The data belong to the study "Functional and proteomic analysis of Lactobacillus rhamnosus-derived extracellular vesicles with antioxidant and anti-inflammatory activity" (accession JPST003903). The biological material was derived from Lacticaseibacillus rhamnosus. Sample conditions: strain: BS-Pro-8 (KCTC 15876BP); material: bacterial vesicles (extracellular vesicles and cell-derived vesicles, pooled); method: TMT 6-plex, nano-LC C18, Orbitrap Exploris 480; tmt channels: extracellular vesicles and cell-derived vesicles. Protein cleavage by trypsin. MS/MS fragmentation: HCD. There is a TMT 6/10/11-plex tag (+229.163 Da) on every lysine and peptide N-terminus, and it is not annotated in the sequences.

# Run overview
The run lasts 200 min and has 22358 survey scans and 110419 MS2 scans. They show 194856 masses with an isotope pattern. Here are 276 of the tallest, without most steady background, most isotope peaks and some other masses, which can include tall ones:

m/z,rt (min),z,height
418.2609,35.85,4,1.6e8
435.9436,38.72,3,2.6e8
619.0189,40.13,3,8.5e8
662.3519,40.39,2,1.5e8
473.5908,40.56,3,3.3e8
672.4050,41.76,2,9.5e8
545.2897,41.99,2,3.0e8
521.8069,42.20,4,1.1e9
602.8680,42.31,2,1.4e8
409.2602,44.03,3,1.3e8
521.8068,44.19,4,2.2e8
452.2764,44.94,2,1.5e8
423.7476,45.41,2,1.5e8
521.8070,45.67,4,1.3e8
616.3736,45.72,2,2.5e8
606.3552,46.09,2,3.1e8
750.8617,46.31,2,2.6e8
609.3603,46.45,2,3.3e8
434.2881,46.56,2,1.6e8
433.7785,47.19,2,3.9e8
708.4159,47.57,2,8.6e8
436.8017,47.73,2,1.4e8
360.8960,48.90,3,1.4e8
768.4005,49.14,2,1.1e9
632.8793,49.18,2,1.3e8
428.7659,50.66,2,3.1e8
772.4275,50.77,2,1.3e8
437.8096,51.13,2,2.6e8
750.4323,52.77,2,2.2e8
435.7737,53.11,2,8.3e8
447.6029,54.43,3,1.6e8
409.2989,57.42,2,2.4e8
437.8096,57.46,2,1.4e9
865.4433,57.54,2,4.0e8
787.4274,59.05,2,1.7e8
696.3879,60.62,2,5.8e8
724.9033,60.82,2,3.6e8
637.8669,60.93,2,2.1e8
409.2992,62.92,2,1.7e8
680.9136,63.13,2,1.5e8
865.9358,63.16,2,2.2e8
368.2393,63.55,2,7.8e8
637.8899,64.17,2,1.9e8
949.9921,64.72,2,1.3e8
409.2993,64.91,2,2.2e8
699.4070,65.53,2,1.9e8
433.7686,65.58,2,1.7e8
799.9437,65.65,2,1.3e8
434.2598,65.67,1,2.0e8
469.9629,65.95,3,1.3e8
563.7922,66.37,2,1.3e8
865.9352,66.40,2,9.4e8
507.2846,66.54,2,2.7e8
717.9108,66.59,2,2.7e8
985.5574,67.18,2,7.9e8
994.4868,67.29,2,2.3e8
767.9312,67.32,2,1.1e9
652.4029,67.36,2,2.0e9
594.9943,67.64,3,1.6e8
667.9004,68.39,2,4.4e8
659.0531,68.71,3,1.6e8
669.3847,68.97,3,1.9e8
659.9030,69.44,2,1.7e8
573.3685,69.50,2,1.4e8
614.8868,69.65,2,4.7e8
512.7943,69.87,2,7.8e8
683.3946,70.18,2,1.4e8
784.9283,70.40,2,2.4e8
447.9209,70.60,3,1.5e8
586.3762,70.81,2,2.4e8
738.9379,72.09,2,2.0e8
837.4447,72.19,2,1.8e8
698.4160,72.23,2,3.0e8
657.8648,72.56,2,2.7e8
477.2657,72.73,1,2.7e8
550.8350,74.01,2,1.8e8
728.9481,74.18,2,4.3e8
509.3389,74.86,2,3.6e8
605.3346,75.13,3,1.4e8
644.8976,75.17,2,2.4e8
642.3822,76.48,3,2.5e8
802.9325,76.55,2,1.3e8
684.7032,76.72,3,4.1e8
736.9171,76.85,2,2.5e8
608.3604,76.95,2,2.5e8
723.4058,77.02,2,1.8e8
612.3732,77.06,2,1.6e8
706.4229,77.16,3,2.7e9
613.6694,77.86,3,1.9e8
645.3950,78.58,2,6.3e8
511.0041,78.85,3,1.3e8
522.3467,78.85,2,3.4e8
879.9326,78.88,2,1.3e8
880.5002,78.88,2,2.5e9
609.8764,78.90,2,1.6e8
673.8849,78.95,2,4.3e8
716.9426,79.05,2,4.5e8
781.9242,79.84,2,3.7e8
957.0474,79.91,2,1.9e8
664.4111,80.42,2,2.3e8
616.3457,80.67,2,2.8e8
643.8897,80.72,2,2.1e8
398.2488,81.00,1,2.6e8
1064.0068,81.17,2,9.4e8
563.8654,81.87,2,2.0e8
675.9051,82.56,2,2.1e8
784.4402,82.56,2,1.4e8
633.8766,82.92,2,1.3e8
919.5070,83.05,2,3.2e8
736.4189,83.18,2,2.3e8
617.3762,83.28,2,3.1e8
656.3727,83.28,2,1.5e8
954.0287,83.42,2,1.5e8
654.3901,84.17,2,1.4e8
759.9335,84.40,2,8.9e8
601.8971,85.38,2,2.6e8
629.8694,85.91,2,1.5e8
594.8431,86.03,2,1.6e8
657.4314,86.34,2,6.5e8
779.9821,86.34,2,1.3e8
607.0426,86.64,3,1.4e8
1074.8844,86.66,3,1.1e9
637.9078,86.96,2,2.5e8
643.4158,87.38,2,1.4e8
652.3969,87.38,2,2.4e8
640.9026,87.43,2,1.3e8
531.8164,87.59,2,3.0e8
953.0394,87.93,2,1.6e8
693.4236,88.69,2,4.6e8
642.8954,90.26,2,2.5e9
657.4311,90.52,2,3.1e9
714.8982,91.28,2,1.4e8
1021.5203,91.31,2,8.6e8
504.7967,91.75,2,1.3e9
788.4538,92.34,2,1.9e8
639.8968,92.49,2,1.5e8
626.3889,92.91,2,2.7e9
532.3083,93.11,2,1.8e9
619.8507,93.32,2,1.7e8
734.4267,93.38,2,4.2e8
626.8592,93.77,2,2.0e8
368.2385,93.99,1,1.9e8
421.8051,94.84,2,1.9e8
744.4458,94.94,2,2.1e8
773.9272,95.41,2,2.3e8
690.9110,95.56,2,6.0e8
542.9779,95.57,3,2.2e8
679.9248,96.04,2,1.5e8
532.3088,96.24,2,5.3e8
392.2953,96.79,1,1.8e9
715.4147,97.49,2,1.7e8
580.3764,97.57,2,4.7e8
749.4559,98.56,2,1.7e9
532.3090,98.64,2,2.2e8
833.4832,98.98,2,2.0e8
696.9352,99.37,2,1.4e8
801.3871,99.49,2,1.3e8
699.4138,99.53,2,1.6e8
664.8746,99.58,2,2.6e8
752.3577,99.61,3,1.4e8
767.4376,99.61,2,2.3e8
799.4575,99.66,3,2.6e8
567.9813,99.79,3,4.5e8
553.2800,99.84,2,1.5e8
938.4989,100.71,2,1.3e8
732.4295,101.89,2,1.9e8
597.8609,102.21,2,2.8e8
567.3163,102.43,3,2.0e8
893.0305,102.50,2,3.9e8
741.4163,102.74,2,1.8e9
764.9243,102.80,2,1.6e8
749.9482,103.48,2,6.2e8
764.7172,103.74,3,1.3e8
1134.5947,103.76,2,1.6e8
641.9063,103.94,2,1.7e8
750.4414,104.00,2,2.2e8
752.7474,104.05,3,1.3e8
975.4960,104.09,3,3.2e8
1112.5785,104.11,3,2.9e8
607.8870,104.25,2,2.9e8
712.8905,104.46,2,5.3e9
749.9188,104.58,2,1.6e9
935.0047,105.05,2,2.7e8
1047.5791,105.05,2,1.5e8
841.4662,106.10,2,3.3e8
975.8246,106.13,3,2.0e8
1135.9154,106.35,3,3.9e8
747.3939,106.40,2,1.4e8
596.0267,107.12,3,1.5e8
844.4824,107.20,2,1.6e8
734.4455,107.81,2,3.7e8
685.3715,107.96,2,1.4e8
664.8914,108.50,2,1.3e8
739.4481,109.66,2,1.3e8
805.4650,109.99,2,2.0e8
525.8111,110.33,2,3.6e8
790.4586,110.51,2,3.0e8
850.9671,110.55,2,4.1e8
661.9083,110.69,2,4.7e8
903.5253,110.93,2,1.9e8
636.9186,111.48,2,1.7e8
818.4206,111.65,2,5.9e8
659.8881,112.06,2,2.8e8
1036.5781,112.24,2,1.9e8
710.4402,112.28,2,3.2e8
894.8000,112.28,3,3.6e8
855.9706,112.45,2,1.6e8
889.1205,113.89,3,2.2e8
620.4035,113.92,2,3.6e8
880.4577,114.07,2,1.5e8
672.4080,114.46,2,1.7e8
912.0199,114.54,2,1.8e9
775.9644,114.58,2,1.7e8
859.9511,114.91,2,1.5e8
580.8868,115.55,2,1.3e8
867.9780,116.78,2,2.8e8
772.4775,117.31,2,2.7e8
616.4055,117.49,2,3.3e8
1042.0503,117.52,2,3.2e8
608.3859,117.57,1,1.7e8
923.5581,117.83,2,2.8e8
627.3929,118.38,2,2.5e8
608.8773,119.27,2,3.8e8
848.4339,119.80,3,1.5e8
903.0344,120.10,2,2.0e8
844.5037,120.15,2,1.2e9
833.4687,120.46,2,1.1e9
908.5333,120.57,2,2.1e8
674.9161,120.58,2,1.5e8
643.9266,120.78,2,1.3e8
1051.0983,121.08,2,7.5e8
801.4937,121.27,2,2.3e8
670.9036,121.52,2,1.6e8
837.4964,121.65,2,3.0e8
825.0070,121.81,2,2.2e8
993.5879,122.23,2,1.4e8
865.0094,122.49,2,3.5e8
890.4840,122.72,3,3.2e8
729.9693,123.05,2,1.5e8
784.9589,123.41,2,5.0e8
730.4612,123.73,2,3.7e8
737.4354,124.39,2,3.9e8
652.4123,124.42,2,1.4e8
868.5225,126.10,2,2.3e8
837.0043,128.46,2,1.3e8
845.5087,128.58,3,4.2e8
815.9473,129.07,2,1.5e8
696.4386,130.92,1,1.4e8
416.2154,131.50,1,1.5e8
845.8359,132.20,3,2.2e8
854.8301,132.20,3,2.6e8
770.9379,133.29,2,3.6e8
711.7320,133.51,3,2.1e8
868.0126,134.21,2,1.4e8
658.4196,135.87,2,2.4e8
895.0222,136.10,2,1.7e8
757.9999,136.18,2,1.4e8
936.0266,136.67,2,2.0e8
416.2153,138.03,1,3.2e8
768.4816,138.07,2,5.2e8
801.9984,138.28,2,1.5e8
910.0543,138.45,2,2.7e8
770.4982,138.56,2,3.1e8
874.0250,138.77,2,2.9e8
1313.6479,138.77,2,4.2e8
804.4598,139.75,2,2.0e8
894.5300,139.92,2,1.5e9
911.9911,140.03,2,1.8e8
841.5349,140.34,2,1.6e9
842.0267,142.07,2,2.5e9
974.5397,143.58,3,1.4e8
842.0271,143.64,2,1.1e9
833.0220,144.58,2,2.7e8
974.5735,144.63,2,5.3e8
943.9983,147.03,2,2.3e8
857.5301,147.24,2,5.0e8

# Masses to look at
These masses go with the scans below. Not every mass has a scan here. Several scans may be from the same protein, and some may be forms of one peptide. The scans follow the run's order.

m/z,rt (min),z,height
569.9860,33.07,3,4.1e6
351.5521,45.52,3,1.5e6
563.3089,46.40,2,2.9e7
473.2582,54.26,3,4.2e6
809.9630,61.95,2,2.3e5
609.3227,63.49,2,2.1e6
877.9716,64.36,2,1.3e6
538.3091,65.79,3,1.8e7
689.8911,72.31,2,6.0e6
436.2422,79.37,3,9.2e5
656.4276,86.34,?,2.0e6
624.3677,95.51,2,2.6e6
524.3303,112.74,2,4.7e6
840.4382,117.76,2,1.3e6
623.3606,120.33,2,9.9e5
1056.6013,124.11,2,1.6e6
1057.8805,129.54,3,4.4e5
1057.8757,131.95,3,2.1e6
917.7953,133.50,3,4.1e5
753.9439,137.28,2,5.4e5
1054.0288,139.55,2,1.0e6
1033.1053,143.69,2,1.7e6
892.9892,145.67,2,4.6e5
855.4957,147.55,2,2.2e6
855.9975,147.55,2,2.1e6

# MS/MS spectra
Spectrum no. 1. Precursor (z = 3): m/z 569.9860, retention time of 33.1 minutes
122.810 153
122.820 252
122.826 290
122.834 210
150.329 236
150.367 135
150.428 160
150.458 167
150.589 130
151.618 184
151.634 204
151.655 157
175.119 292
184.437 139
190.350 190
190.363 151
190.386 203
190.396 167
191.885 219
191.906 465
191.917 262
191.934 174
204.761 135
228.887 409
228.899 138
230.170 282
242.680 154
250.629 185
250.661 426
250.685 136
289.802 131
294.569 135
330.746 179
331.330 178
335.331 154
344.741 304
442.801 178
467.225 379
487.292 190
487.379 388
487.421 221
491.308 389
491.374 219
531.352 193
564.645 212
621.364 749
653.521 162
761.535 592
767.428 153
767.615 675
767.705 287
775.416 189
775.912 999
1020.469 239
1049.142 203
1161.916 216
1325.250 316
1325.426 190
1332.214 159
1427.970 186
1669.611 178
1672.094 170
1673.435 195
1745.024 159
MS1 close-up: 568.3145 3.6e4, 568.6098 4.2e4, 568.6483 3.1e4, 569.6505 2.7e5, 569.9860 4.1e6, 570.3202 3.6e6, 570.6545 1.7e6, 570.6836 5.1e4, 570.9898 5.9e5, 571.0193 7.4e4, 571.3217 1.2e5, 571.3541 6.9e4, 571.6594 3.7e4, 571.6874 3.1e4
Best hit: none found

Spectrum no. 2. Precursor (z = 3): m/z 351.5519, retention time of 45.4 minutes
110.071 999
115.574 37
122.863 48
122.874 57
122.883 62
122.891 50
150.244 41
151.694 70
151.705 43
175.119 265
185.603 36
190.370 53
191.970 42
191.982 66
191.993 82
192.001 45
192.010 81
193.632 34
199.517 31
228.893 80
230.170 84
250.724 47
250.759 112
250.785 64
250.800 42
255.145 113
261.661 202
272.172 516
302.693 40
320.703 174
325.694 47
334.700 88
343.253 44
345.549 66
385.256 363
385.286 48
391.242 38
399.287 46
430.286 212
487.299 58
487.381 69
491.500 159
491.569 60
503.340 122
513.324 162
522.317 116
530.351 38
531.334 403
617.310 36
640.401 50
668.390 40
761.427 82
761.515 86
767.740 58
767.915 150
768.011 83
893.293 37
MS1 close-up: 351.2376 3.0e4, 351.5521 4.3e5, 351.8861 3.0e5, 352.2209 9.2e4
Best hit: LSTHLPR
Estimated probability: 99%
Protein: Acetyltransferase (BWR10_06505, A0AAP7KLW8)
Fragment assignments: 175.119 y_1 | 272.172 y_2 | 385.256 y_3 | 522.317 y_4 | 261.661 y_4++ | 343.253 b_1 | 430.286 b_2 | 531.334 b_3 | 668.390 b_4 | 334.700 b_4++ | 391.242 b_5++ | 255.145 y_2-NH3 | 513.324 b_3-H2O | 325.694 b_4-H2O++ | 503.340 a_3 | 640.401 a_4 | 345.549 prec-H2O+++ | 110.071 immonium H | 230.170 tag ion

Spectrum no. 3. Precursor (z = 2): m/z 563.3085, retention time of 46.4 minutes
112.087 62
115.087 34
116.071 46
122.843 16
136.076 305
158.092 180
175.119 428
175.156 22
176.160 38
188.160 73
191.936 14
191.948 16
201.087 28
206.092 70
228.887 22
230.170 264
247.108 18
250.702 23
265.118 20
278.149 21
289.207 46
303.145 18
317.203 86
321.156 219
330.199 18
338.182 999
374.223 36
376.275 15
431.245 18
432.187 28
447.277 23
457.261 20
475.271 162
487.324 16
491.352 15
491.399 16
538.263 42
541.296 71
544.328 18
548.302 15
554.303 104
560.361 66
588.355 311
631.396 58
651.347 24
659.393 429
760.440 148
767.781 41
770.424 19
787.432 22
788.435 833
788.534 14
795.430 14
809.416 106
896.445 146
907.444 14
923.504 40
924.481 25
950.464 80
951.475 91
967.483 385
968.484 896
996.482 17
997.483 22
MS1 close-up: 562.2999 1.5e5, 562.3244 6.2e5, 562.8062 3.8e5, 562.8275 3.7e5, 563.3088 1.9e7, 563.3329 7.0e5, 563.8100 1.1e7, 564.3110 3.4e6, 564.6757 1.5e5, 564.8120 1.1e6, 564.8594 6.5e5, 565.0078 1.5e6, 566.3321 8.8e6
Best hit: SGTLAEYR
Estimated probability: 99%
Protein: Small ribosomal subunit protein bS21 (rpsU, A0A0D6UC46)
Fragment assignments: 175.119 y_1 | 338.182 y_2 | 538.263 y_4 | 651.347 y_5 | 809.416 y_7 | 317.203 b_1 | 374.223 b_2 | 475.271 b_3 | 588.355 b_4 | 659.393 b_5 | 788.435 b_6 | 158.092 y_1-NH3 | 321.156 y_2-NH3 | 457.261 b_3-H2O | 770.424 b_6-H2O | 289.207 a_1 | 447.277 a_3 | 560.361 a_4 | 631.396 a_5 | 760.440 a_6 | 554.303 prec-H2O++ | 201.087 int. AE | 112.087 immonium R-NH3 | 136.076 immonium Y | 230.170 tag ion

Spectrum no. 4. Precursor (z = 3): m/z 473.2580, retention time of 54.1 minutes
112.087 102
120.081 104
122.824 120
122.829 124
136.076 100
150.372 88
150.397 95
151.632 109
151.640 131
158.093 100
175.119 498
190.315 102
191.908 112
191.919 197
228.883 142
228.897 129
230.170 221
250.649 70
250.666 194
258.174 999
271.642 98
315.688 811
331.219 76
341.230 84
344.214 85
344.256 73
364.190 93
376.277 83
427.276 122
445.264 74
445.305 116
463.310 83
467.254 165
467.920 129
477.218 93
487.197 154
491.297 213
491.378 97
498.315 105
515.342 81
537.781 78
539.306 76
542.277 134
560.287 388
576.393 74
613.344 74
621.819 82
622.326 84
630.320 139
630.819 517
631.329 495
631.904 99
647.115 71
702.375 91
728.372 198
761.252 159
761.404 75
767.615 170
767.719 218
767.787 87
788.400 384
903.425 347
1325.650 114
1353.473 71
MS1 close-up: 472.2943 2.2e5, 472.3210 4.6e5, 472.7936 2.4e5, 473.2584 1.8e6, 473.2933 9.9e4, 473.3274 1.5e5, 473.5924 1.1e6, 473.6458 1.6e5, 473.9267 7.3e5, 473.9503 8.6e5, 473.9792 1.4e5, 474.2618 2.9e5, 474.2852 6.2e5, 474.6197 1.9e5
Best hit: NESLDDALRR
Estimated probability: 99%
Protein: Small ribosomal subunit protein bS21 (rpsU, A0A0D6UC46)
Fragment assignments: 175.119 y_1 | 331.219 y_2 | 515.342 y_4 | 258.174 y_4++ | 315.688 y_5++ | 537.781 y_9++ | 344.214 b_1 | 560.287 b_3 | 788.400 b_5 | 903.425 b_6 | 622.326 b_9++ | 158.093 y_1-NH3 | 427.276 y_3-NH3 | 498.315 y_4-NH3 | 613.344 y_5-NH3 | 728.372 y_6-NH3 | 542.277 b_3-H2O | 445.264 a_2 | 467.254 prec-H2O+++ | 341.230 int. ALR | 112.087 immonium R-NH3 | 230.170 tag ion

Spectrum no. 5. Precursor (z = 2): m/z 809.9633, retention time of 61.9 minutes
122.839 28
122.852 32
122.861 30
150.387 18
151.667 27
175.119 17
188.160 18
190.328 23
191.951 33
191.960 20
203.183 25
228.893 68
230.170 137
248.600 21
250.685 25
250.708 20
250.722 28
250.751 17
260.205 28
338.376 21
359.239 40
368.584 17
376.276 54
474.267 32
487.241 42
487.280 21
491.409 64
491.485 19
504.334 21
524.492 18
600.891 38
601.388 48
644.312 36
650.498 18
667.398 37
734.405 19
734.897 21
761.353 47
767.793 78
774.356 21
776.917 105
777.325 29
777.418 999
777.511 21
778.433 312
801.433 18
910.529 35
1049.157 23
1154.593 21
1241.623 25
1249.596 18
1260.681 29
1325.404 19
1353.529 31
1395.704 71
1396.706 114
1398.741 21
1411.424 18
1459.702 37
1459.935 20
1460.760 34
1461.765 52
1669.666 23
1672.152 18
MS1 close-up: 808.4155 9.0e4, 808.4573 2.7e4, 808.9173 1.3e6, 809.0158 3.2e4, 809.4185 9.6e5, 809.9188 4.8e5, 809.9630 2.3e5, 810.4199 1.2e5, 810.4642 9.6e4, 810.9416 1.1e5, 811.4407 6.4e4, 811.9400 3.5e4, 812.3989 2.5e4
Best hit: KNESLDDALR
Estimated probability: 90%
Protein: Small ribosomal subunit protein bS21 (rpsU, A0A0D6UC46)
Fragment assignments: 175.119 y_1 | 359.239 y_3 | 474.267 y_4 | 1260.681 b_7 | 801.433 prec-NH3++ | 230.170 tag ion

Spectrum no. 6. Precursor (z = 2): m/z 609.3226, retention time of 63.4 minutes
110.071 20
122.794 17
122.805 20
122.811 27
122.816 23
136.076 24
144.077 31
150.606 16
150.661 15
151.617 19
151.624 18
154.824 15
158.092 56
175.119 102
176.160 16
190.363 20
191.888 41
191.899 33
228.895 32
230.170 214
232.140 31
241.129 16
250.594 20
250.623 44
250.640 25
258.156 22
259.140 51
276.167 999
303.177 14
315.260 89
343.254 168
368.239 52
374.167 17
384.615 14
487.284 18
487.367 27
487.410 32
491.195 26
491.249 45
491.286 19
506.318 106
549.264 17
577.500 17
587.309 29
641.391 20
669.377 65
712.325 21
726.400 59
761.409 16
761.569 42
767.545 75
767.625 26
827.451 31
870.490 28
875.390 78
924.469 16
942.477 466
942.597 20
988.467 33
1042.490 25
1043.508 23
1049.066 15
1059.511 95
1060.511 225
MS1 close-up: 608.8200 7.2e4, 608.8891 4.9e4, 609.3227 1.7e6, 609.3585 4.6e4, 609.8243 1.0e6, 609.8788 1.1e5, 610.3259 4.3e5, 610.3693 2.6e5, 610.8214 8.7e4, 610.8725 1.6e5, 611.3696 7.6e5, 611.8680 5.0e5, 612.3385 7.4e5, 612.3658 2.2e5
Best hit: LYYGTDTR
Estimated probability: 99%
Protein: Acetyltransferase (BWR10_06505, A0AAP7KLW8)
Fragment assignments: 175.119 y_1 | 276.167 y_2 | 549.264 y_5 | 712.325 y_6 | 875.390 y_7 | 343.254 b_1 | 506.318 b_2 | 669.377 b_3 | 726.400 b_4 | 827.451 b_5 | 942.477 b_6 | 158.092 y_1-NH3 | 258.156 y_2-H2O | 259.140 y_2-NH3 | 374.167 y_3-NH3 | 924.469 b_6-H2O | 315.260 a_1 | 641.391 a_3 | 136.076 immonium Y | 230.170 tag ion

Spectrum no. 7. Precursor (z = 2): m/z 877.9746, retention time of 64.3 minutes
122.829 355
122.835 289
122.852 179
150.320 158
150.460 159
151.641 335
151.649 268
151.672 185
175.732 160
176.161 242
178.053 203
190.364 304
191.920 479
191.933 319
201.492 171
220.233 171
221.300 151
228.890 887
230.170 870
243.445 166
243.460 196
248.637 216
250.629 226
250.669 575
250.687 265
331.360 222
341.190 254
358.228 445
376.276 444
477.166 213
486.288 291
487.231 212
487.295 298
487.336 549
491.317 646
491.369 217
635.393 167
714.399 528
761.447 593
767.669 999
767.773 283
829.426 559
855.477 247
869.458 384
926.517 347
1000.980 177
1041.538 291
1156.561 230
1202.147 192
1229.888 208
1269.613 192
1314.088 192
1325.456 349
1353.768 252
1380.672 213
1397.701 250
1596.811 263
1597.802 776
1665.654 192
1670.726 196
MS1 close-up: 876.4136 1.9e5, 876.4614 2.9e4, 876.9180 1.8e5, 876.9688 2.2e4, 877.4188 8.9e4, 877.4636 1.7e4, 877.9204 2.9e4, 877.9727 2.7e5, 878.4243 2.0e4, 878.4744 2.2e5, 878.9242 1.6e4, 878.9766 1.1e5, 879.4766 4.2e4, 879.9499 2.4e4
Best hit: QQLDDAGYTSAK
Estimated probability: 99%
Protein: Nicotinate phosphoribosyltransferase (pncB2_1, A0A6N2YD57)
Fragment assignments: 376.276 y_1 | 635.393 y_4 | 855.477 y_6 | 926.517 y_7 | 1041.538 y_8 | 1156.561 y_9 | 1397.701 y_11 | 358.228 b_1 | 486.288 b_2 | 714.399 b_4 | 829.426 b_5 | 1380.672 y_11-NH3 | 869.458 prec-NH3++ | 230.170 tag ion

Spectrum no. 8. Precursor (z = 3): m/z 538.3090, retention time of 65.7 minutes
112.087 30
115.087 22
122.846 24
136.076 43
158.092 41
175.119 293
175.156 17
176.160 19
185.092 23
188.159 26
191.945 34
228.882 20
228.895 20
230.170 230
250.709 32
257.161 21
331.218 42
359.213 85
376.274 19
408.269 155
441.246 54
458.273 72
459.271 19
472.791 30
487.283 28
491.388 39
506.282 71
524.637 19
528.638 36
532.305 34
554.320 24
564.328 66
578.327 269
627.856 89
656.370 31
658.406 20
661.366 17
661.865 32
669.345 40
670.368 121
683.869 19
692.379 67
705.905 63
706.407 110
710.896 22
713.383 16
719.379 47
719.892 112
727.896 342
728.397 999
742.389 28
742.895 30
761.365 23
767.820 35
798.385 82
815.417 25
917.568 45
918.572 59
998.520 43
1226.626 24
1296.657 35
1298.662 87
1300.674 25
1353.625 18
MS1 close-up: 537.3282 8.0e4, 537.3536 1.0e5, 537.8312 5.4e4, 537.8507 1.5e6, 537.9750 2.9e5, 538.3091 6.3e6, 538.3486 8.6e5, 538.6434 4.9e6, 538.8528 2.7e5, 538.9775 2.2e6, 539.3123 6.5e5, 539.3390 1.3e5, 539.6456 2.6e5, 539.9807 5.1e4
Best hit: EFYEKPSVR
Estimated probability: 99%
Protein: Small ribosomal subunit protein bS21 (rpsU, A0A0D6UC46)
Fragment assignments: 175.119 y_1 | 458.273 y_4 | 408.269 y_5++ | 472.791 y_6++ | 554.320 y_7++ | 627.856 y_8++ | 359.213 b_1 | 506.282 b_2 | 669.345 b_3 | 798.385 b_4 | 578.327 b_5++ | 670.368 b_7++ | 158.092 y_1-NH3 | 257.161 y_2-NH3 | 441.246 y_4-NH3 | 661.366 b_7-H2O++ | 710.896 b_8-H2O++ | 331.218 a_1 | 532.305 prec-H2O+++ | 112.087 immonium R-NH3 | 136.076 immonium Y | 230.170 tag ion

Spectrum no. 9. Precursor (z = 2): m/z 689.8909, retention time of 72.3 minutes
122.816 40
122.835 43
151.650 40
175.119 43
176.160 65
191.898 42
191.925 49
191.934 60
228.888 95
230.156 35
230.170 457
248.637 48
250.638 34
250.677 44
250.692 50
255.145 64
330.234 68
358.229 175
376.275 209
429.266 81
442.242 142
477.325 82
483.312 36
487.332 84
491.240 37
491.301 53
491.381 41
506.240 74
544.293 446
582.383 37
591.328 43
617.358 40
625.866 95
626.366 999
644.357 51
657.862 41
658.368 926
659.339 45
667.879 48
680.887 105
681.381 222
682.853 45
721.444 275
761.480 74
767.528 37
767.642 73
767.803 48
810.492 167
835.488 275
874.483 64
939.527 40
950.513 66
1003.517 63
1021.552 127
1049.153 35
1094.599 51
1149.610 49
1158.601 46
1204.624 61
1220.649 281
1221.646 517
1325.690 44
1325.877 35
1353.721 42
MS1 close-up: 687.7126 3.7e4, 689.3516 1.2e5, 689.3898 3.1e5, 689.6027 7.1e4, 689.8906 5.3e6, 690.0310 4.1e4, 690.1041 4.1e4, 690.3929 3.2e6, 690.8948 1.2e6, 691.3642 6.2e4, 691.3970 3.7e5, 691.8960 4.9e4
Best hit: QADNPFTK
Estimated probability: 99%
Protein: DUF177 domain-containing protein (E6L36_06200, A0A508Z564)
Fragment assignments: 376.275 y_1 | 477.325 y_2 | 721.444 y_4 | 835.488 y_5 | 950.513 y_6 | 1021.552 y_7 | 358.229 b_1 | 429.266 b_2 | 544.293 b_3 | 330.234 a_1 | 680.887 prec-H2O++ | 681.381 prec-NH3++ | 230.170 tag ion

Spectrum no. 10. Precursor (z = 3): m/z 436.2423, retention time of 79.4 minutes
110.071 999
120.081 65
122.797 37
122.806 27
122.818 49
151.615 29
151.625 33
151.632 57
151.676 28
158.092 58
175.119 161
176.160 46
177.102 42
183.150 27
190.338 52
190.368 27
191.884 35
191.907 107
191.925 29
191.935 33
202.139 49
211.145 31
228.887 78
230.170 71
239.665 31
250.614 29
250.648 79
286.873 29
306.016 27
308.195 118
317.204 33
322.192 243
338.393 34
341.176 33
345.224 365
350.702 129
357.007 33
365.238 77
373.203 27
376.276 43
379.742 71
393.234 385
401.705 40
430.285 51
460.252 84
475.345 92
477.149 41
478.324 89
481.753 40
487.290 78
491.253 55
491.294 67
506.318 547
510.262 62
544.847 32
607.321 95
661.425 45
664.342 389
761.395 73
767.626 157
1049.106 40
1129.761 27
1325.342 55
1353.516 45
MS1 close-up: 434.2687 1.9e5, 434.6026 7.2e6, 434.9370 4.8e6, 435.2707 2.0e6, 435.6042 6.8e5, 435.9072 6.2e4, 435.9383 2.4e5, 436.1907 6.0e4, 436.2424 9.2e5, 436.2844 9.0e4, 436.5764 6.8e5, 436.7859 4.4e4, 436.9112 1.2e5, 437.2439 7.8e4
Best hit: YIHGFDGLR
Estimated probability: 99%
Protein: Acetyltransferase (BWR10_06505, A0AAP7KLW8)
Fragment assignments: 175.119 y_1 | 345.224 y_3 | 460.252 y_4 | 607.321 y_5 | 664.342 y_6 | 393.234 b_1 | 506.318 b_2 | 322.192 b_3++ | 350.702 b_4++ | 481.753 b_6++ | 510.262 b_7++ | 158.092 y_1-NH3 | 365.238 a_1 | 478.324 a_2 | 110.071 immonium H | 120.081 immonium F | 230.170 tag ion

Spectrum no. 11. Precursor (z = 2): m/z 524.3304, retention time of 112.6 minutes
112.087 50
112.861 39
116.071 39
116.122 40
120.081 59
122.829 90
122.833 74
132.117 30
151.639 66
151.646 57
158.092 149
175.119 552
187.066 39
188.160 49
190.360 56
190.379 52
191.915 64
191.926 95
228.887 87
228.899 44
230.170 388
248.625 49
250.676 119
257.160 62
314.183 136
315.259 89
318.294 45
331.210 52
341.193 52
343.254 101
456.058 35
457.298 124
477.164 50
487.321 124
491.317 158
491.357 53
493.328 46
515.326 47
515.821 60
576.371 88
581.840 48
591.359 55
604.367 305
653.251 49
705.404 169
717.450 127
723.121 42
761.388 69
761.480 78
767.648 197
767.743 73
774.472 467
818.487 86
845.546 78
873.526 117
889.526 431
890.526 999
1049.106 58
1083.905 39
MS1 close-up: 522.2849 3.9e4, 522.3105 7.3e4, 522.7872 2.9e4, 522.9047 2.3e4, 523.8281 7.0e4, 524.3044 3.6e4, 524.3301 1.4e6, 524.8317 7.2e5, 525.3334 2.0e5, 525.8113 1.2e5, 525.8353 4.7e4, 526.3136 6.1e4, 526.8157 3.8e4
Best hit: INFLGVR
Estimated probability: 99%
Protein: Nicotinate phosphoribosyltransferase (pncB2_1, A0A6N2YD57)
Fragment assignments: 175.119 y_1 | 331.210 y_3 | 591.359 y_5 | 705.404 y_6 | 343.254 b_1 | 457.298 b_2 | 604.367 b_3 | 717.450 b_4 | 774.472 b_5 | 158.092 y_1-NH3 | 257.160 y_2-NH3 | 314.183 y_3-NH3 | 315.259 a_1 | 576.371 a_3 | 515.326 prec-H2O++ | 515.821 prec-NH3++ | 112.087 immonium R-NH3 | 120.081 immonium F | 230.170 tag ion

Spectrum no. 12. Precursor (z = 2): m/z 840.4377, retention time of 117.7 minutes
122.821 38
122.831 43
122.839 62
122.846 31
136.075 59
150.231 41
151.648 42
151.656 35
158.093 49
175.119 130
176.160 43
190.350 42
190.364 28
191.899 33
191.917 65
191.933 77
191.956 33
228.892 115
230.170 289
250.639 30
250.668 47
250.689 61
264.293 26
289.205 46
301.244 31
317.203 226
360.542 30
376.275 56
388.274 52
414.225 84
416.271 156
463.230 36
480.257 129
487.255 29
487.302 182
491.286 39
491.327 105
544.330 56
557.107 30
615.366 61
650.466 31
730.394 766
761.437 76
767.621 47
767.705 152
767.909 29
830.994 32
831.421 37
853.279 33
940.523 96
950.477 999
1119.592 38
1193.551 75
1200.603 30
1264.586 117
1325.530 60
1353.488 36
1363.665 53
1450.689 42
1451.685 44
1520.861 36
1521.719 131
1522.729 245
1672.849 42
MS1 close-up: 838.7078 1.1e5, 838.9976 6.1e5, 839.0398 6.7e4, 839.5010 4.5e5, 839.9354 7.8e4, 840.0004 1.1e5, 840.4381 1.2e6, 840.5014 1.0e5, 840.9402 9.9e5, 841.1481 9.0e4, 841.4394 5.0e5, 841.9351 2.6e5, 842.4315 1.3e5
Best hit: SVAGADPLMEFGTR
Estimated probability: 99%
Protein: Nicotinate phosphoribosyltransferase (pncB2_1, A0A6N2YD57)
Fragment assignments: 175.119 y_1 | 480.257 y_4 | 950.477 y_8 | 1193.551 y_11 | 1264.586 y_12 | 1363.665 y_13 | 317.203 b_1 | 416.271 b_2 | 487.302 b_3 | 544.330 b_4 | 615.366 b_5 | 730.394 b_6 | 940.523 b_8 | 1200.603 b_10 | 158.093 y_1-NH3 | 463.230 y_4-NH3 | 289.205 a_1 | 388.274 a_2 | 831.421 prec-H2O++ | 230.170 tag ion

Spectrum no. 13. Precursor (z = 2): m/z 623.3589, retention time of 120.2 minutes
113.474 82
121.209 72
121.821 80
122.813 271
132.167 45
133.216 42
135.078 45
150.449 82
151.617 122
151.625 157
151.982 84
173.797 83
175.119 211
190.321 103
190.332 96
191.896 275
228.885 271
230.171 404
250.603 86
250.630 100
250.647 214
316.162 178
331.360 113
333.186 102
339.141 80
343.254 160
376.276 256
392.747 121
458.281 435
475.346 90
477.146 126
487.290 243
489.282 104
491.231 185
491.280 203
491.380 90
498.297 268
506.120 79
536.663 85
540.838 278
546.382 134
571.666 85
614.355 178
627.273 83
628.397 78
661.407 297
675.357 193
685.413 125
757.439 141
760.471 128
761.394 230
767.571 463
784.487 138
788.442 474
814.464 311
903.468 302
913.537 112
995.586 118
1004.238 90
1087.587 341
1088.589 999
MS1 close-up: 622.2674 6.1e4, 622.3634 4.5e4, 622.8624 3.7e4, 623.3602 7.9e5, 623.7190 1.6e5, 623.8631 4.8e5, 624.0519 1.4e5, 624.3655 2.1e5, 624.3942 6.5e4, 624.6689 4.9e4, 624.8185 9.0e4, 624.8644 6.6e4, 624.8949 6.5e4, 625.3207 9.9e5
Best hit: IDIWGVGTR
Estimated probability: 99%
Protein: Nicotinate phosphoribosyltransferase (pncB2_1, A0A6N2YD57)
Fragment assignments: 175.119 y_1 | 333.186 y_3 | 489.282 y_5 | 675.357 y_6 | 788.442 y_7 | 903.468 y_8 | 343.254 b_1 | 458.281 b_2 | 757.439 b_4 | 814.464 b_5 | 913.537 b_6 | 316.162 y_3-NH3 | 614.355 prec-H2O++ | 230.171 tag ion

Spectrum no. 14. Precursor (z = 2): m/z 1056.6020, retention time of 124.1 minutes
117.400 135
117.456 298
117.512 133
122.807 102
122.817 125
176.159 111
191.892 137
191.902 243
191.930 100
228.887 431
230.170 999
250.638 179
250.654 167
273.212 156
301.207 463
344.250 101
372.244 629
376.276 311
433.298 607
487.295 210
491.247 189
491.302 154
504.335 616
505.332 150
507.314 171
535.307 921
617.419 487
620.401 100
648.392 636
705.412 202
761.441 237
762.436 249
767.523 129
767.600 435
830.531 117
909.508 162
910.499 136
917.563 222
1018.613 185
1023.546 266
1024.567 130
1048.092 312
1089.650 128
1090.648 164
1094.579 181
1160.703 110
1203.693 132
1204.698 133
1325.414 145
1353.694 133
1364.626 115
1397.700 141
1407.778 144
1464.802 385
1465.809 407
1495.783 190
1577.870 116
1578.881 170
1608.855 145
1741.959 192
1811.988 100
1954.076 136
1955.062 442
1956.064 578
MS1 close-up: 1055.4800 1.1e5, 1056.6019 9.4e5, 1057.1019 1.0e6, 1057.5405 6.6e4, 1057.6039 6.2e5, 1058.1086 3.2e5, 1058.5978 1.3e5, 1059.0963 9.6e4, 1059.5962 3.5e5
Best hit: AAYIGGFNATSNVLAGK
Estimated probability: 99%
Protein: Nicotinate phosphoribosyltransferase (pncB2_1, A0A6N2YD57)
Fragment assignments: 376.276 y_1 | 433.298 y_2 | 504.335 y_3 | 617.419 y_4 | 830.531 y_6 | 917.563 y_7 | 1018.613 y_8 | 1089.650 y_9 | 1203.693 y_10 | 1407.778 y_12 | 1464.802 y_13 | 1811.988 y_16 | 301.207 b_1 | 372.244 b_2 | 535.307 b_3 | 648.392 b_4 | 705.412 b_5 | 762.436 b_6 | 909.508 b_7 | 1023.546 b_8 | 1094.579 b_9 | 1495.783 b_13 | 1608.855 b_14 | 273.212 a_1 | 344.250 a_2 | 507.314 a_3 | 620.401 a_4 | 1048.092 prec-NH3++ | 230.170 tag ion | 1090.648 y_9 isotope | 1204.698 y_10 isotope | 1465.809 y_13 isotope

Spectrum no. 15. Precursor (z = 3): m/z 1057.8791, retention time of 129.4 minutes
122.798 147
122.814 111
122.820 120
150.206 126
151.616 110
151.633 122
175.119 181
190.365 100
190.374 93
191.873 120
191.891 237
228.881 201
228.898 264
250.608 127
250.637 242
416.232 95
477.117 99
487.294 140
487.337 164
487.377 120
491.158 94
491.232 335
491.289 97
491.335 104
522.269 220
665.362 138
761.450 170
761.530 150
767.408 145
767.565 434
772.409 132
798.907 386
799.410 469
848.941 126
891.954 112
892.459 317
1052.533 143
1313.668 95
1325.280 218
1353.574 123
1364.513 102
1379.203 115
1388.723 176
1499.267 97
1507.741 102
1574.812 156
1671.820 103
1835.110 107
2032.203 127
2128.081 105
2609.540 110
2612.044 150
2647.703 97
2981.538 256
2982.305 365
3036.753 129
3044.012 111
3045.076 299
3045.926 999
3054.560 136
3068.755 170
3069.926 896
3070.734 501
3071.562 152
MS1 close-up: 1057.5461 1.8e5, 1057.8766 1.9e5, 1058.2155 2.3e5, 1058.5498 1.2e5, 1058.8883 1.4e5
Best hit: ADLQDRDPEVLDVSPIQVNGDIVYDR with an M+1 precursor
Estimated probability: 90%
Protein: DUF177 domain-containing protein (E6L36_06200, A0A508Z564)
Fragment assignments: 175.119 y_1 | 665.362 y_5 | 1388.723 y_12 | 1574.812 y_14 | 2128.081 y_19 | 416.232 b_2 | 772.409 b_5 | 522.269 b_7++ | 798.907 b_12++ | 891.954 b_14++ | 1671.820 y_15-H2O | 1052.533 b_17-NH3++ | 799.410 b_12++ isotope | 892.459 b_14++ isotope

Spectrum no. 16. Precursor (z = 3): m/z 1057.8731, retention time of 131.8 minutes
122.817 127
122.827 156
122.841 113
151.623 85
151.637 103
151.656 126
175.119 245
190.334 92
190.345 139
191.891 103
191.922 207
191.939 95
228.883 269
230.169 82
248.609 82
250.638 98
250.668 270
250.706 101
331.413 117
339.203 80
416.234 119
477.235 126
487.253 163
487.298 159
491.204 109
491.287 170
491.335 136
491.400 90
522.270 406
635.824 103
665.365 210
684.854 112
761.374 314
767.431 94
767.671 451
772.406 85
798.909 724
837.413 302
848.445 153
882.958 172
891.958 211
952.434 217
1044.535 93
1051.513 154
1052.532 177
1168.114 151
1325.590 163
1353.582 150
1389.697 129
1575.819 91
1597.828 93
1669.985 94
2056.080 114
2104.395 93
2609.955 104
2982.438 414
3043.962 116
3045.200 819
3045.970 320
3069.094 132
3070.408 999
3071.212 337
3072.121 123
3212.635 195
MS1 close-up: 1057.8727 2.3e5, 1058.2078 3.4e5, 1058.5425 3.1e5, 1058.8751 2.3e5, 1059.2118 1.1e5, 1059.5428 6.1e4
Best hit: ADLQDRDPEVLDVSPIQVN[Deamidated]GDIVYDR
Estimated probability: 90%
Protein: DUF177 domain-containing protein (E6L36_06200, A0A508Z564)
Fragment assignments: 175.119 y_1 | 665.365 y_5 | 837.413 y_7 | 952.434 y_8 | 1051.513 y_9 | 1389.697 y_12 | 1575.819 y_14 | 416.234 b_2 | 772.406 b_5 | 522.270 b_7++ | 684.854 b_10++ | 798.909 b_12++ | 848.445 b_13++ | 891.958 b_14++ | 1168.114 b_19++ | 882.958 b_14-H2O++ | 1052.532 b_17-NH3++ | 339.203 int. PIQ | 230.169 tag ion

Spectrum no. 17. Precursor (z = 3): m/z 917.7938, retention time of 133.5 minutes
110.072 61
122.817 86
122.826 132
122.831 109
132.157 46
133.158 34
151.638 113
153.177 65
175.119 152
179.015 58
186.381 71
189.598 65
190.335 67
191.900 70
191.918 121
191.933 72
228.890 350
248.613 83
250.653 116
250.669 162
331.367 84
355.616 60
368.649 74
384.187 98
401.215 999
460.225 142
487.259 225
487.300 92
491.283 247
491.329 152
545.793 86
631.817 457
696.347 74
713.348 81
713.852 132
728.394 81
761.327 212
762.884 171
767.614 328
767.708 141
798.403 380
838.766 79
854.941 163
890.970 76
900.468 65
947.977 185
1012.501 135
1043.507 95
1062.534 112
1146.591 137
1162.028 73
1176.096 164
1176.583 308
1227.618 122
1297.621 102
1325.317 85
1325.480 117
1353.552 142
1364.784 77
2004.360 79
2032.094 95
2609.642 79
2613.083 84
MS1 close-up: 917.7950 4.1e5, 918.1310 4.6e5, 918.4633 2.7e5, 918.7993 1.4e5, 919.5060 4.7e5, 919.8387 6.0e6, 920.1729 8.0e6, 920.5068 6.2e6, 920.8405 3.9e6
Best hit: DDGKSEGDYVALADEVIDPER
Estimated probability: 99%
Protein: Nicotinate phosphoribosyltransferase (pncB2_1, A0A6N2YD57)
Fragment assignments: 175.119 y_1 | 401.215 y_3 | 728.394 y_6 | 1043.507 y_9 | 1227.618 y_11 | 1146.591 y_19++ | 460.225 b_2 | 545.793 b_6++ | 631.817 b_8++ | 713.348 b_9++ | 762.884 b_10++ | 798.403 b_11++ | 854.941 b_12++ | 947.977 b_14++ | 1012.501 b_15++ | 1176.096 b_18++ | 384.187 y_3-NH3 | 713.852 b_9++ isotope

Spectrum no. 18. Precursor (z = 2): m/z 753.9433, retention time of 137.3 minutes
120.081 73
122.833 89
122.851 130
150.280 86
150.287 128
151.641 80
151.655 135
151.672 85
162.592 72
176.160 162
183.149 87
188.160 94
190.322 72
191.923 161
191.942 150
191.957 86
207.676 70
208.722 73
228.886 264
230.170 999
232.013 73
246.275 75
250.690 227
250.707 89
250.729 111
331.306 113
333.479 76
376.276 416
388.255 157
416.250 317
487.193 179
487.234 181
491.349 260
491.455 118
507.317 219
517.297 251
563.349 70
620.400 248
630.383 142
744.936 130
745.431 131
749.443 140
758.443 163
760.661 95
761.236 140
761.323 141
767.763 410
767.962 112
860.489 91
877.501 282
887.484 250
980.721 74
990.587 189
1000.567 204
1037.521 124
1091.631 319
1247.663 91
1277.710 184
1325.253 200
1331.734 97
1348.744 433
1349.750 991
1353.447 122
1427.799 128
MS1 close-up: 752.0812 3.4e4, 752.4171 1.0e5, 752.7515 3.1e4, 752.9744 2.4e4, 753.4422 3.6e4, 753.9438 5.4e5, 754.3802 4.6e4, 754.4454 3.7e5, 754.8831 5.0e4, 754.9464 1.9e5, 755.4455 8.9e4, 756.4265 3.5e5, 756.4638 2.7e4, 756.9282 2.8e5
Best hit: WTIQELMK
Estimated probability: 99%
Protein: DUF177 domain-containing protein (E6L36_06200, A0A508Z564)
Fragment assignments: 376.276 y_1 | 507.317 y_2 | 620.400 y_3 | 749.443 y_4 | 877.501 y_5 | 990.587 y_6 | 1091.631 y_7 | 416.250 b_1 | 517.297 b_2 | 630.383 b_3 | 758.443 b_4 | 887.484 b_5 | 1000.567 b_6 | 388.255 a_1 | 744.936 prec-H2O++ | 745.431 prec-NH3++ | 230.170 tag ion

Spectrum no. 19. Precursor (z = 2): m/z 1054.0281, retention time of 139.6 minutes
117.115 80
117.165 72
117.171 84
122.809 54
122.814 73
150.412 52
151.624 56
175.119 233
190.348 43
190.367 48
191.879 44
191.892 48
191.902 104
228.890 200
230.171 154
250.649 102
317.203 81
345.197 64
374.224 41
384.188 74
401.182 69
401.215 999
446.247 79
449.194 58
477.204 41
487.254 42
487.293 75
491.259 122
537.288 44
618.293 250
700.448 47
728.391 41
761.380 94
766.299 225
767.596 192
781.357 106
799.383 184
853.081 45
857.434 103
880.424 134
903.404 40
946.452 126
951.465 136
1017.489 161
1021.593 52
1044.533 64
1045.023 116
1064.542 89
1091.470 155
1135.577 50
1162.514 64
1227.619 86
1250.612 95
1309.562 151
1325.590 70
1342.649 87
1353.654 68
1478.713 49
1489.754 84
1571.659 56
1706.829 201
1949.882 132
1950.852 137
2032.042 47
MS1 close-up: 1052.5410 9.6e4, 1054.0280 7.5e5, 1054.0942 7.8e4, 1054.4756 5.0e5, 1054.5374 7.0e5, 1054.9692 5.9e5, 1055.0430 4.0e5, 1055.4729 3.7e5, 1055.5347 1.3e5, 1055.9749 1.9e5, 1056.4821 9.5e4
Relative to scan 17, this peptide measures about 644.32 Da lighter. Shared peaks include scan 17's y_1, y_3, y_6 and y_11.
Best hit: SEGDYVALADEVIDPER
Estimated probability: 99%
Protein: Nicotinate phosphoribosyltransferase (pncB2_1, A0A6N2YD57)
Fragment assignments: 175.119 y_1 | 401.215 y_3 | 728.391 y_6 | 857.434 y_7 | 1227.619 y_11 | 1489.754 y_13 | 317.203 b_1 | 446.247 b_2 | 618.293 b_4 | 781.357 b_5 | 880.424 b_6 | 951.465 b_7 | 1064.542 b_8 | 1135.577 b_9 | 1250.612 b_10 | 1478.713 b_12 | 1706.829 b_14 | 384.188 y_3-NH3 | 1045.023 prec-H2O++ | 230.171 tag ion

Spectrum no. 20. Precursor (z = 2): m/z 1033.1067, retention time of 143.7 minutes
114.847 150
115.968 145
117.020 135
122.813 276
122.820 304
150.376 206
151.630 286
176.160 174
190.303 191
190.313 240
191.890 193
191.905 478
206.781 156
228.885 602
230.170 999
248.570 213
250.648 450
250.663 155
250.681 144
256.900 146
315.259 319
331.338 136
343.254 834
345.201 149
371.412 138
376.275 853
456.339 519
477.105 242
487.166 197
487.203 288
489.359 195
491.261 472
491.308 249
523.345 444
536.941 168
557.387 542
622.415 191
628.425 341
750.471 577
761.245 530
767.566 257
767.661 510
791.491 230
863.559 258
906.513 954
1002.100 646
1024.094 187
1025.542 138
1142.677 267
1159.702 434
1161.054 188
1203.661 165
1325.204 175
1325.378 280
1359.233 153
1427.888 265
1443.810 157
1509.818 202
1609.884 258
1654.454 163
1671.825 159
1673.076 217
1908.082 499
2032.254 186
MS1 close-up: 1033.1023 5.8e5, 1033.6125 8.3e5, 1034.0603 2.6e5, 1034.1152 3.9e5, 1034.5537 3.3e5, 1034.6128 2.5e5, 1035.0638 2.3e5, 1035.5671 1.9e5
Best hit: LITAYDQPALGAVFK
Estimated probability: 99%
Protein: Nicotinate phosphoribosyltransferase (pncB2_1, A0A6N2YD57)
Fragment assignments: 376.275 y_1 | 523.345 y_2 | 622.415 y_3 | 750.471 y_5 | 863.559 y_6 | 1159.702 y_9 | 1609.884 y_13 | 343.254 b_1 | 456.339 b_2 | 557.387 b_3 | 628.425 b_4 | 791.491 b_5 | 906.513 b_6 | 1443.810 b_12 | 1142.677 y_9-NH3 | 315.259 a_1 | 1024.094 prec-H2O++ | 230.170 tag ion

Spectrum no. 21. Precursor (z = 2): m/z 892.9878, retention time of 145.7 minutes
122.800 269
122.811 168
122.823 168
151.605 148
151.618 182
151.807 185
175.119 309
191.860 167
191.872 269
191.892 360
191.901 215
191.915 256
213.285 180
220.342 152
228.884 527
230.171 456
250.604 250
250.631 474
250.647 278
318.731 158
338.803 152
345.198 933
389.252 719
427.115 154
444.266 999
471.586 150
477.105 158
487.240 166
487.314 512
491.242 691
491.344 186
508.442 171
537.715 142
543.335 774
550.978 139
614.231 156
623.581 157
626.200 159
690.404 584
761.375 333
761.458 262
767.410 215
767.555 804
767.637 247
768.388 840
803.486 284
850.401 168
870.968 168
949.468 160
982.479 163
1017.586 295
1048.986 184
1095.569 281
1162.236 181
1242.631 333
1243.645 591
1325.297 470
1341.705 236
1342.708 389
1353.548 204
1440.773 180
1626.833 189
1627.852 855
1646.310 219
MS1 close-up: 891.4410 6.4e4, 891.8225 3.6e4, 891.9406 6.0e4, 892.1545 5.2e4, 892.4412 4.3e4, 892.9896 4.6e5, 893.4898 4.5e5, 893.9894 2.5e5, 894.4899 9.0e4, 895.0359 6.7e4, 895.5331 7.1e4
Best hit: DVVFLVDTYDTLR
Estimated probability: 99%
Protein: Nicotinate phosphoribosyltransferase (pncB2_1, A0A6N2YD57)
Fragment assignments: 175.119 y_1 | 389.252 y_3 | 768.388 y_6 | 982.479 y_8 | 1095.569 y_9 | 1242.631 y_10 | 1341.705 y_11 | 1440.773 y_12 | 345.198 b_1 | 444.266 b_2 | 543.335 b_3 | 690.404 b_4 | 803.486 b_5 | 1017.586 b_7 | 230.171 tag ion

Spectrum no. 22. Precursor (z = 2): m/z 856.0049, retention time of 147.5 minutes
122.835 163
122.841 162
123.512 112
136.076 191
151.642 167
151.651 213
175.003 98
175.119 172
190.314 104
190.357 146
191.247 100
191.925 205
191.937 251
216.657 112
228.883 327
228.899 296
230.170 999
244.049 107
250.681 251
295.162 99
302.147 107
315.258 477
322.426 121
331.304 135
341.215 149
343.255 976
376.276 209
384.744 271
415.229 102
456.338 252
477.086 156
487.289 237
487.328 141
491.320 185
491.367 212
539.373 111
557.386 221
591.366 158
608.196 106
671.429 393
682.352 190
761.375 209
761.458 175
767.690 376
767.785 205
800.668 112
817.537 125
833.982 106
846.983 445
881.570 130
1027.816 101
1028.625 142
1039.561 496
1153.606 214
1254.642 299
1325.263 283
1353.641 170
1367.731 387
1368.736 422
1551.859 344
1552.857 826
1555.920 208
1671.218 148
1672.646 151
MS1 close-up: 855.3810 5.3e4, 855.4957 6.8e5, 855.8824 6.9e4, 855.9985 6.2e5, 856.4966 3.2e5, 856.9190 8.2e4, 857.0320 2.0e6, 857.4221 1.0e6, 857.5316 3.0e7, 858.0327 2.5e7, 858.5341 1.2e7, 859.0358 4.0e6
Best hit: LLTNPLFSYIGSR with an M+1 precursor
Estimated probability: 90%
Protein: Acetyltransferase (BWR10_06505, A0AAP7KLW8)
Fragment assignments: 175.119 y_1 | 682.352 y_6 | 1039.561 y_9 | 1153.606 y_10 | 1254.642 y_11 | 1367.731 y_12 | 343.255 b_1 | 456.338 b_2 | 557.386 b_3 | 671.429 b_4 | 881.570 b_6 | 1028.625 b_7 | 302.147 y_3-NH3 | 415.229 y_4-NH3 | 539.373 b_3-H2O | 315.258 a_1 | 846.983 prec-NH3++ | 136.076 immonium Y | 230.170 tag ion | 1368.736 y_12 isotope

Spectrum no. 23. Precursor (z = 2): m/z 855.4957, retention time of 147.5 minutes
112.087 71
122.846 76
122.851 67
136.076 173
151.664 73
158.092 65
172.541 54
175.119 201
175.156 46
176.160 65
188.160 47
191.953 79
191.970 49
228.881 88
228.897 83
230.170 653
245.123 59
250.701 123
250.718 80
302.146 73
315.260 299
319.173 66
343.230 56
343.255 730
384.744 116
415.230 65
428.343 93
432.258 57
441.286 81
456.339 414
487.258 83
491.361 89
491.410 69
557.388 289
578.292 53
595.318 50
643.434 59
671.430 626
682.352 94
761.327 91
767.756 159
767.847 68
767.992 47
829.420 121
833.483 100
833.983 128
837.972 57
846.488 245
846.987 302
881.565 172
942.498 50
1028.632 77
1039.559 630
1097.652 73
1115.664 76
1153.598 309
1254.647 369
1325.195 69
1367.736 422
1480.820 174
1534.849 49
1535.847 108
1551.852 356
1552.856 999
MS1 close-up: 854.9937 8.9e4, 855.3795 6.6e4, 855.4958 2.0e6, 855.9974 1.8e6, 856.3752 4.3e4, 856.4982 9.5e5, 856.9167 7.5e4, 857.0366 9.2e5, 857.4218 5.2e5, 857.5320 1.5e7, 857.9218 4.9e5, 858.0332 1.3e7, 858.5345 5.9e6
Best hit: LLTNPLFSYIGSR
Estimated probability: 99%
Protein: Acetyltransferase (BWR10_06505, A0AAP7KLW8)
Fragment assignments: 175.119 y_1 | 319.173 y_3 | 432.258 y_4 | 595.318 y_5 | 682.352 y_6 | 829.420 y_7 | 942.498 y_8 | 1039.559 y_9 | 1153.598 y_10 | 1254.647 y_11 | 1367.736 y_12 | 343.255 b_1 | 456.339 b_2 | 557.388 b_3 | 671.430 b_4 | 881.565 b_6 | 1028.632 b_7 | 1115.664 b_8 | 158.092 y_1-NH3 | 245.123 y_2-NH3 | 302.146 y_3-NH3 | 415.230 y_4-NH3 | 578.292 y_5-NH3 | 1097.652 b_8-H2O | 315.260 a_1 | 428.343 a_2 | 643.434 a_4 | 846.488 prec-H2O++ | 846.987 prec-NH3++ | 112.087 immonium R-NH3 | 136.076 immonium Y | 230.170 tag ion

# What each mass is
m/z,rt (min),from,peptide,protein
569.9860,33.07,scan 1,unassigned,-
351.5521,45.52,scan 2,LSTHLPR,Acetyltransferase (A0AAP7KLW8)
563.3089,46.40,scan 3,SGTLAEYR,rpsU
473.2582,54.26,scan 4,NESLDDALRR,rpsU
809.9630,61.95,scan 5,KNESLDDALR,rpsU
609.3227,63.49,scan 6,LYYGTDTR,Acetyltransferase (A0AAP7KLW8)
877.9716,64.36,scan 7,QQLDDAGYTSAK,Nicotinate phosphoribosyltransferase (A0A6N2YD57)
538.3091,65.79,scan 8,EFYEKPSVR,rpsU
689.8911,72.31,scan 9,QADNPFTK,DUF177 domain-containing protein (A0A508Z564)
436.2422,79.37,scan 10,YIHGFDGLR,Acetyltransferase (A0AAP7KLW8)
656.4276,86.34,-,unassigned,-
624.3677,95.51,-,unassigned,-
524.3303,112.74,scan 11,INFLGVR,Nicotinate phosphoribosyltransferase (A0A6N2YD57)
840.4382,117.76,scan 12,SVAGADPLMEFGTR,Nicotinate phosphoribosyltransferase (A0A6N2YD57)
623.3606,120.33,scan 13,IDIWGVGTR,Nicotinate phosphoribosyltransferase (A0A6N2YD57)
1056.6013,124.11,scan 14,AAYIGGFNATSNVLAGK,Nicotinate phosphoribosyltransferase (A0A6N2YD57)
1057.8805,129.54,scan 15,ADLQDRDPEVLDVSPIQVNGDIVYDR with an M+1 precursor,DUF177 domain-containing protein (A0A508Z564)
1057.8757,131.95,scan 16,ADLQDRDPEVLDVSPIQVN[Deamidated]GDIVYDR,DUF177 domain-containing protein (A0A508Z564)
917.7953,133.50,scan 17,DDGKSEGDYVALADEVIDPER,Nicotinate phosphoribosyltransferase (A0A6N2YD57)
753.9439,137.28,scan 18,WTIQELMK,DUF177 domain-containing protein (A0A508Z564)
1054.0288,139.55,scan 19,SEGDYVALADEVIDPER,Nicotinate phosphoribosyltransferase (A0A6N2YD57)
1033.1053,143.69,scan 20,LITAYDQPALGAVFK,Nicotinate phosphoribosyltransferase (A0A6N2YD57)
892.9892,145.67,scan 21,DVVFLVDTYDTLR,Nicotinate phosphoribosyltransferase (A0A6N2YD57)
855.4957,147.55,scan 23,LLTNPLFSYIGSR,Acetyltransferase (A0AAP7KLW8)
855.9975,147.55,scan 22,LLTNPLFSYIGSR with an M+1 precursor,Acetyltransferase (A0AAP7KLW8)

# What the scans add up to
- Scans 2, 6, 10, 22 and 23: 4 peptides of Acetyltransferase (BWR10_06505, A0AAP7KLW8). These scans cover residues 16-24, 215-222, 241-247 and 307-319 of its 664 residues.
- Scans 3, 4, 5 and 8: 4 peptides of Small ribosomal subunit protein bS21 (rpsU, A0A0D6UC46). These scans cover residues 8-18, 26-33 and 36-44 of its 58 residues.
- Scans 7, 11, 12, 13, 14, 17, 19, 20 and 21: 9 peptides of Nicotinate phosphoribosyltransferase (pncB2_1, A0A6N2YD57). These scans cover residues 150-163, 177-193, 227-239, 256-262, 277-288, 310-333 and 372-392 of its 488 residues.
- Scans 9, 15, 16 and 18: 3 peptides of DUF177 domain-containing protein (E6L36_06200, A0A508Z564). These scans cover residues 4-11, 27-52 and 164-171 of its 182 residues.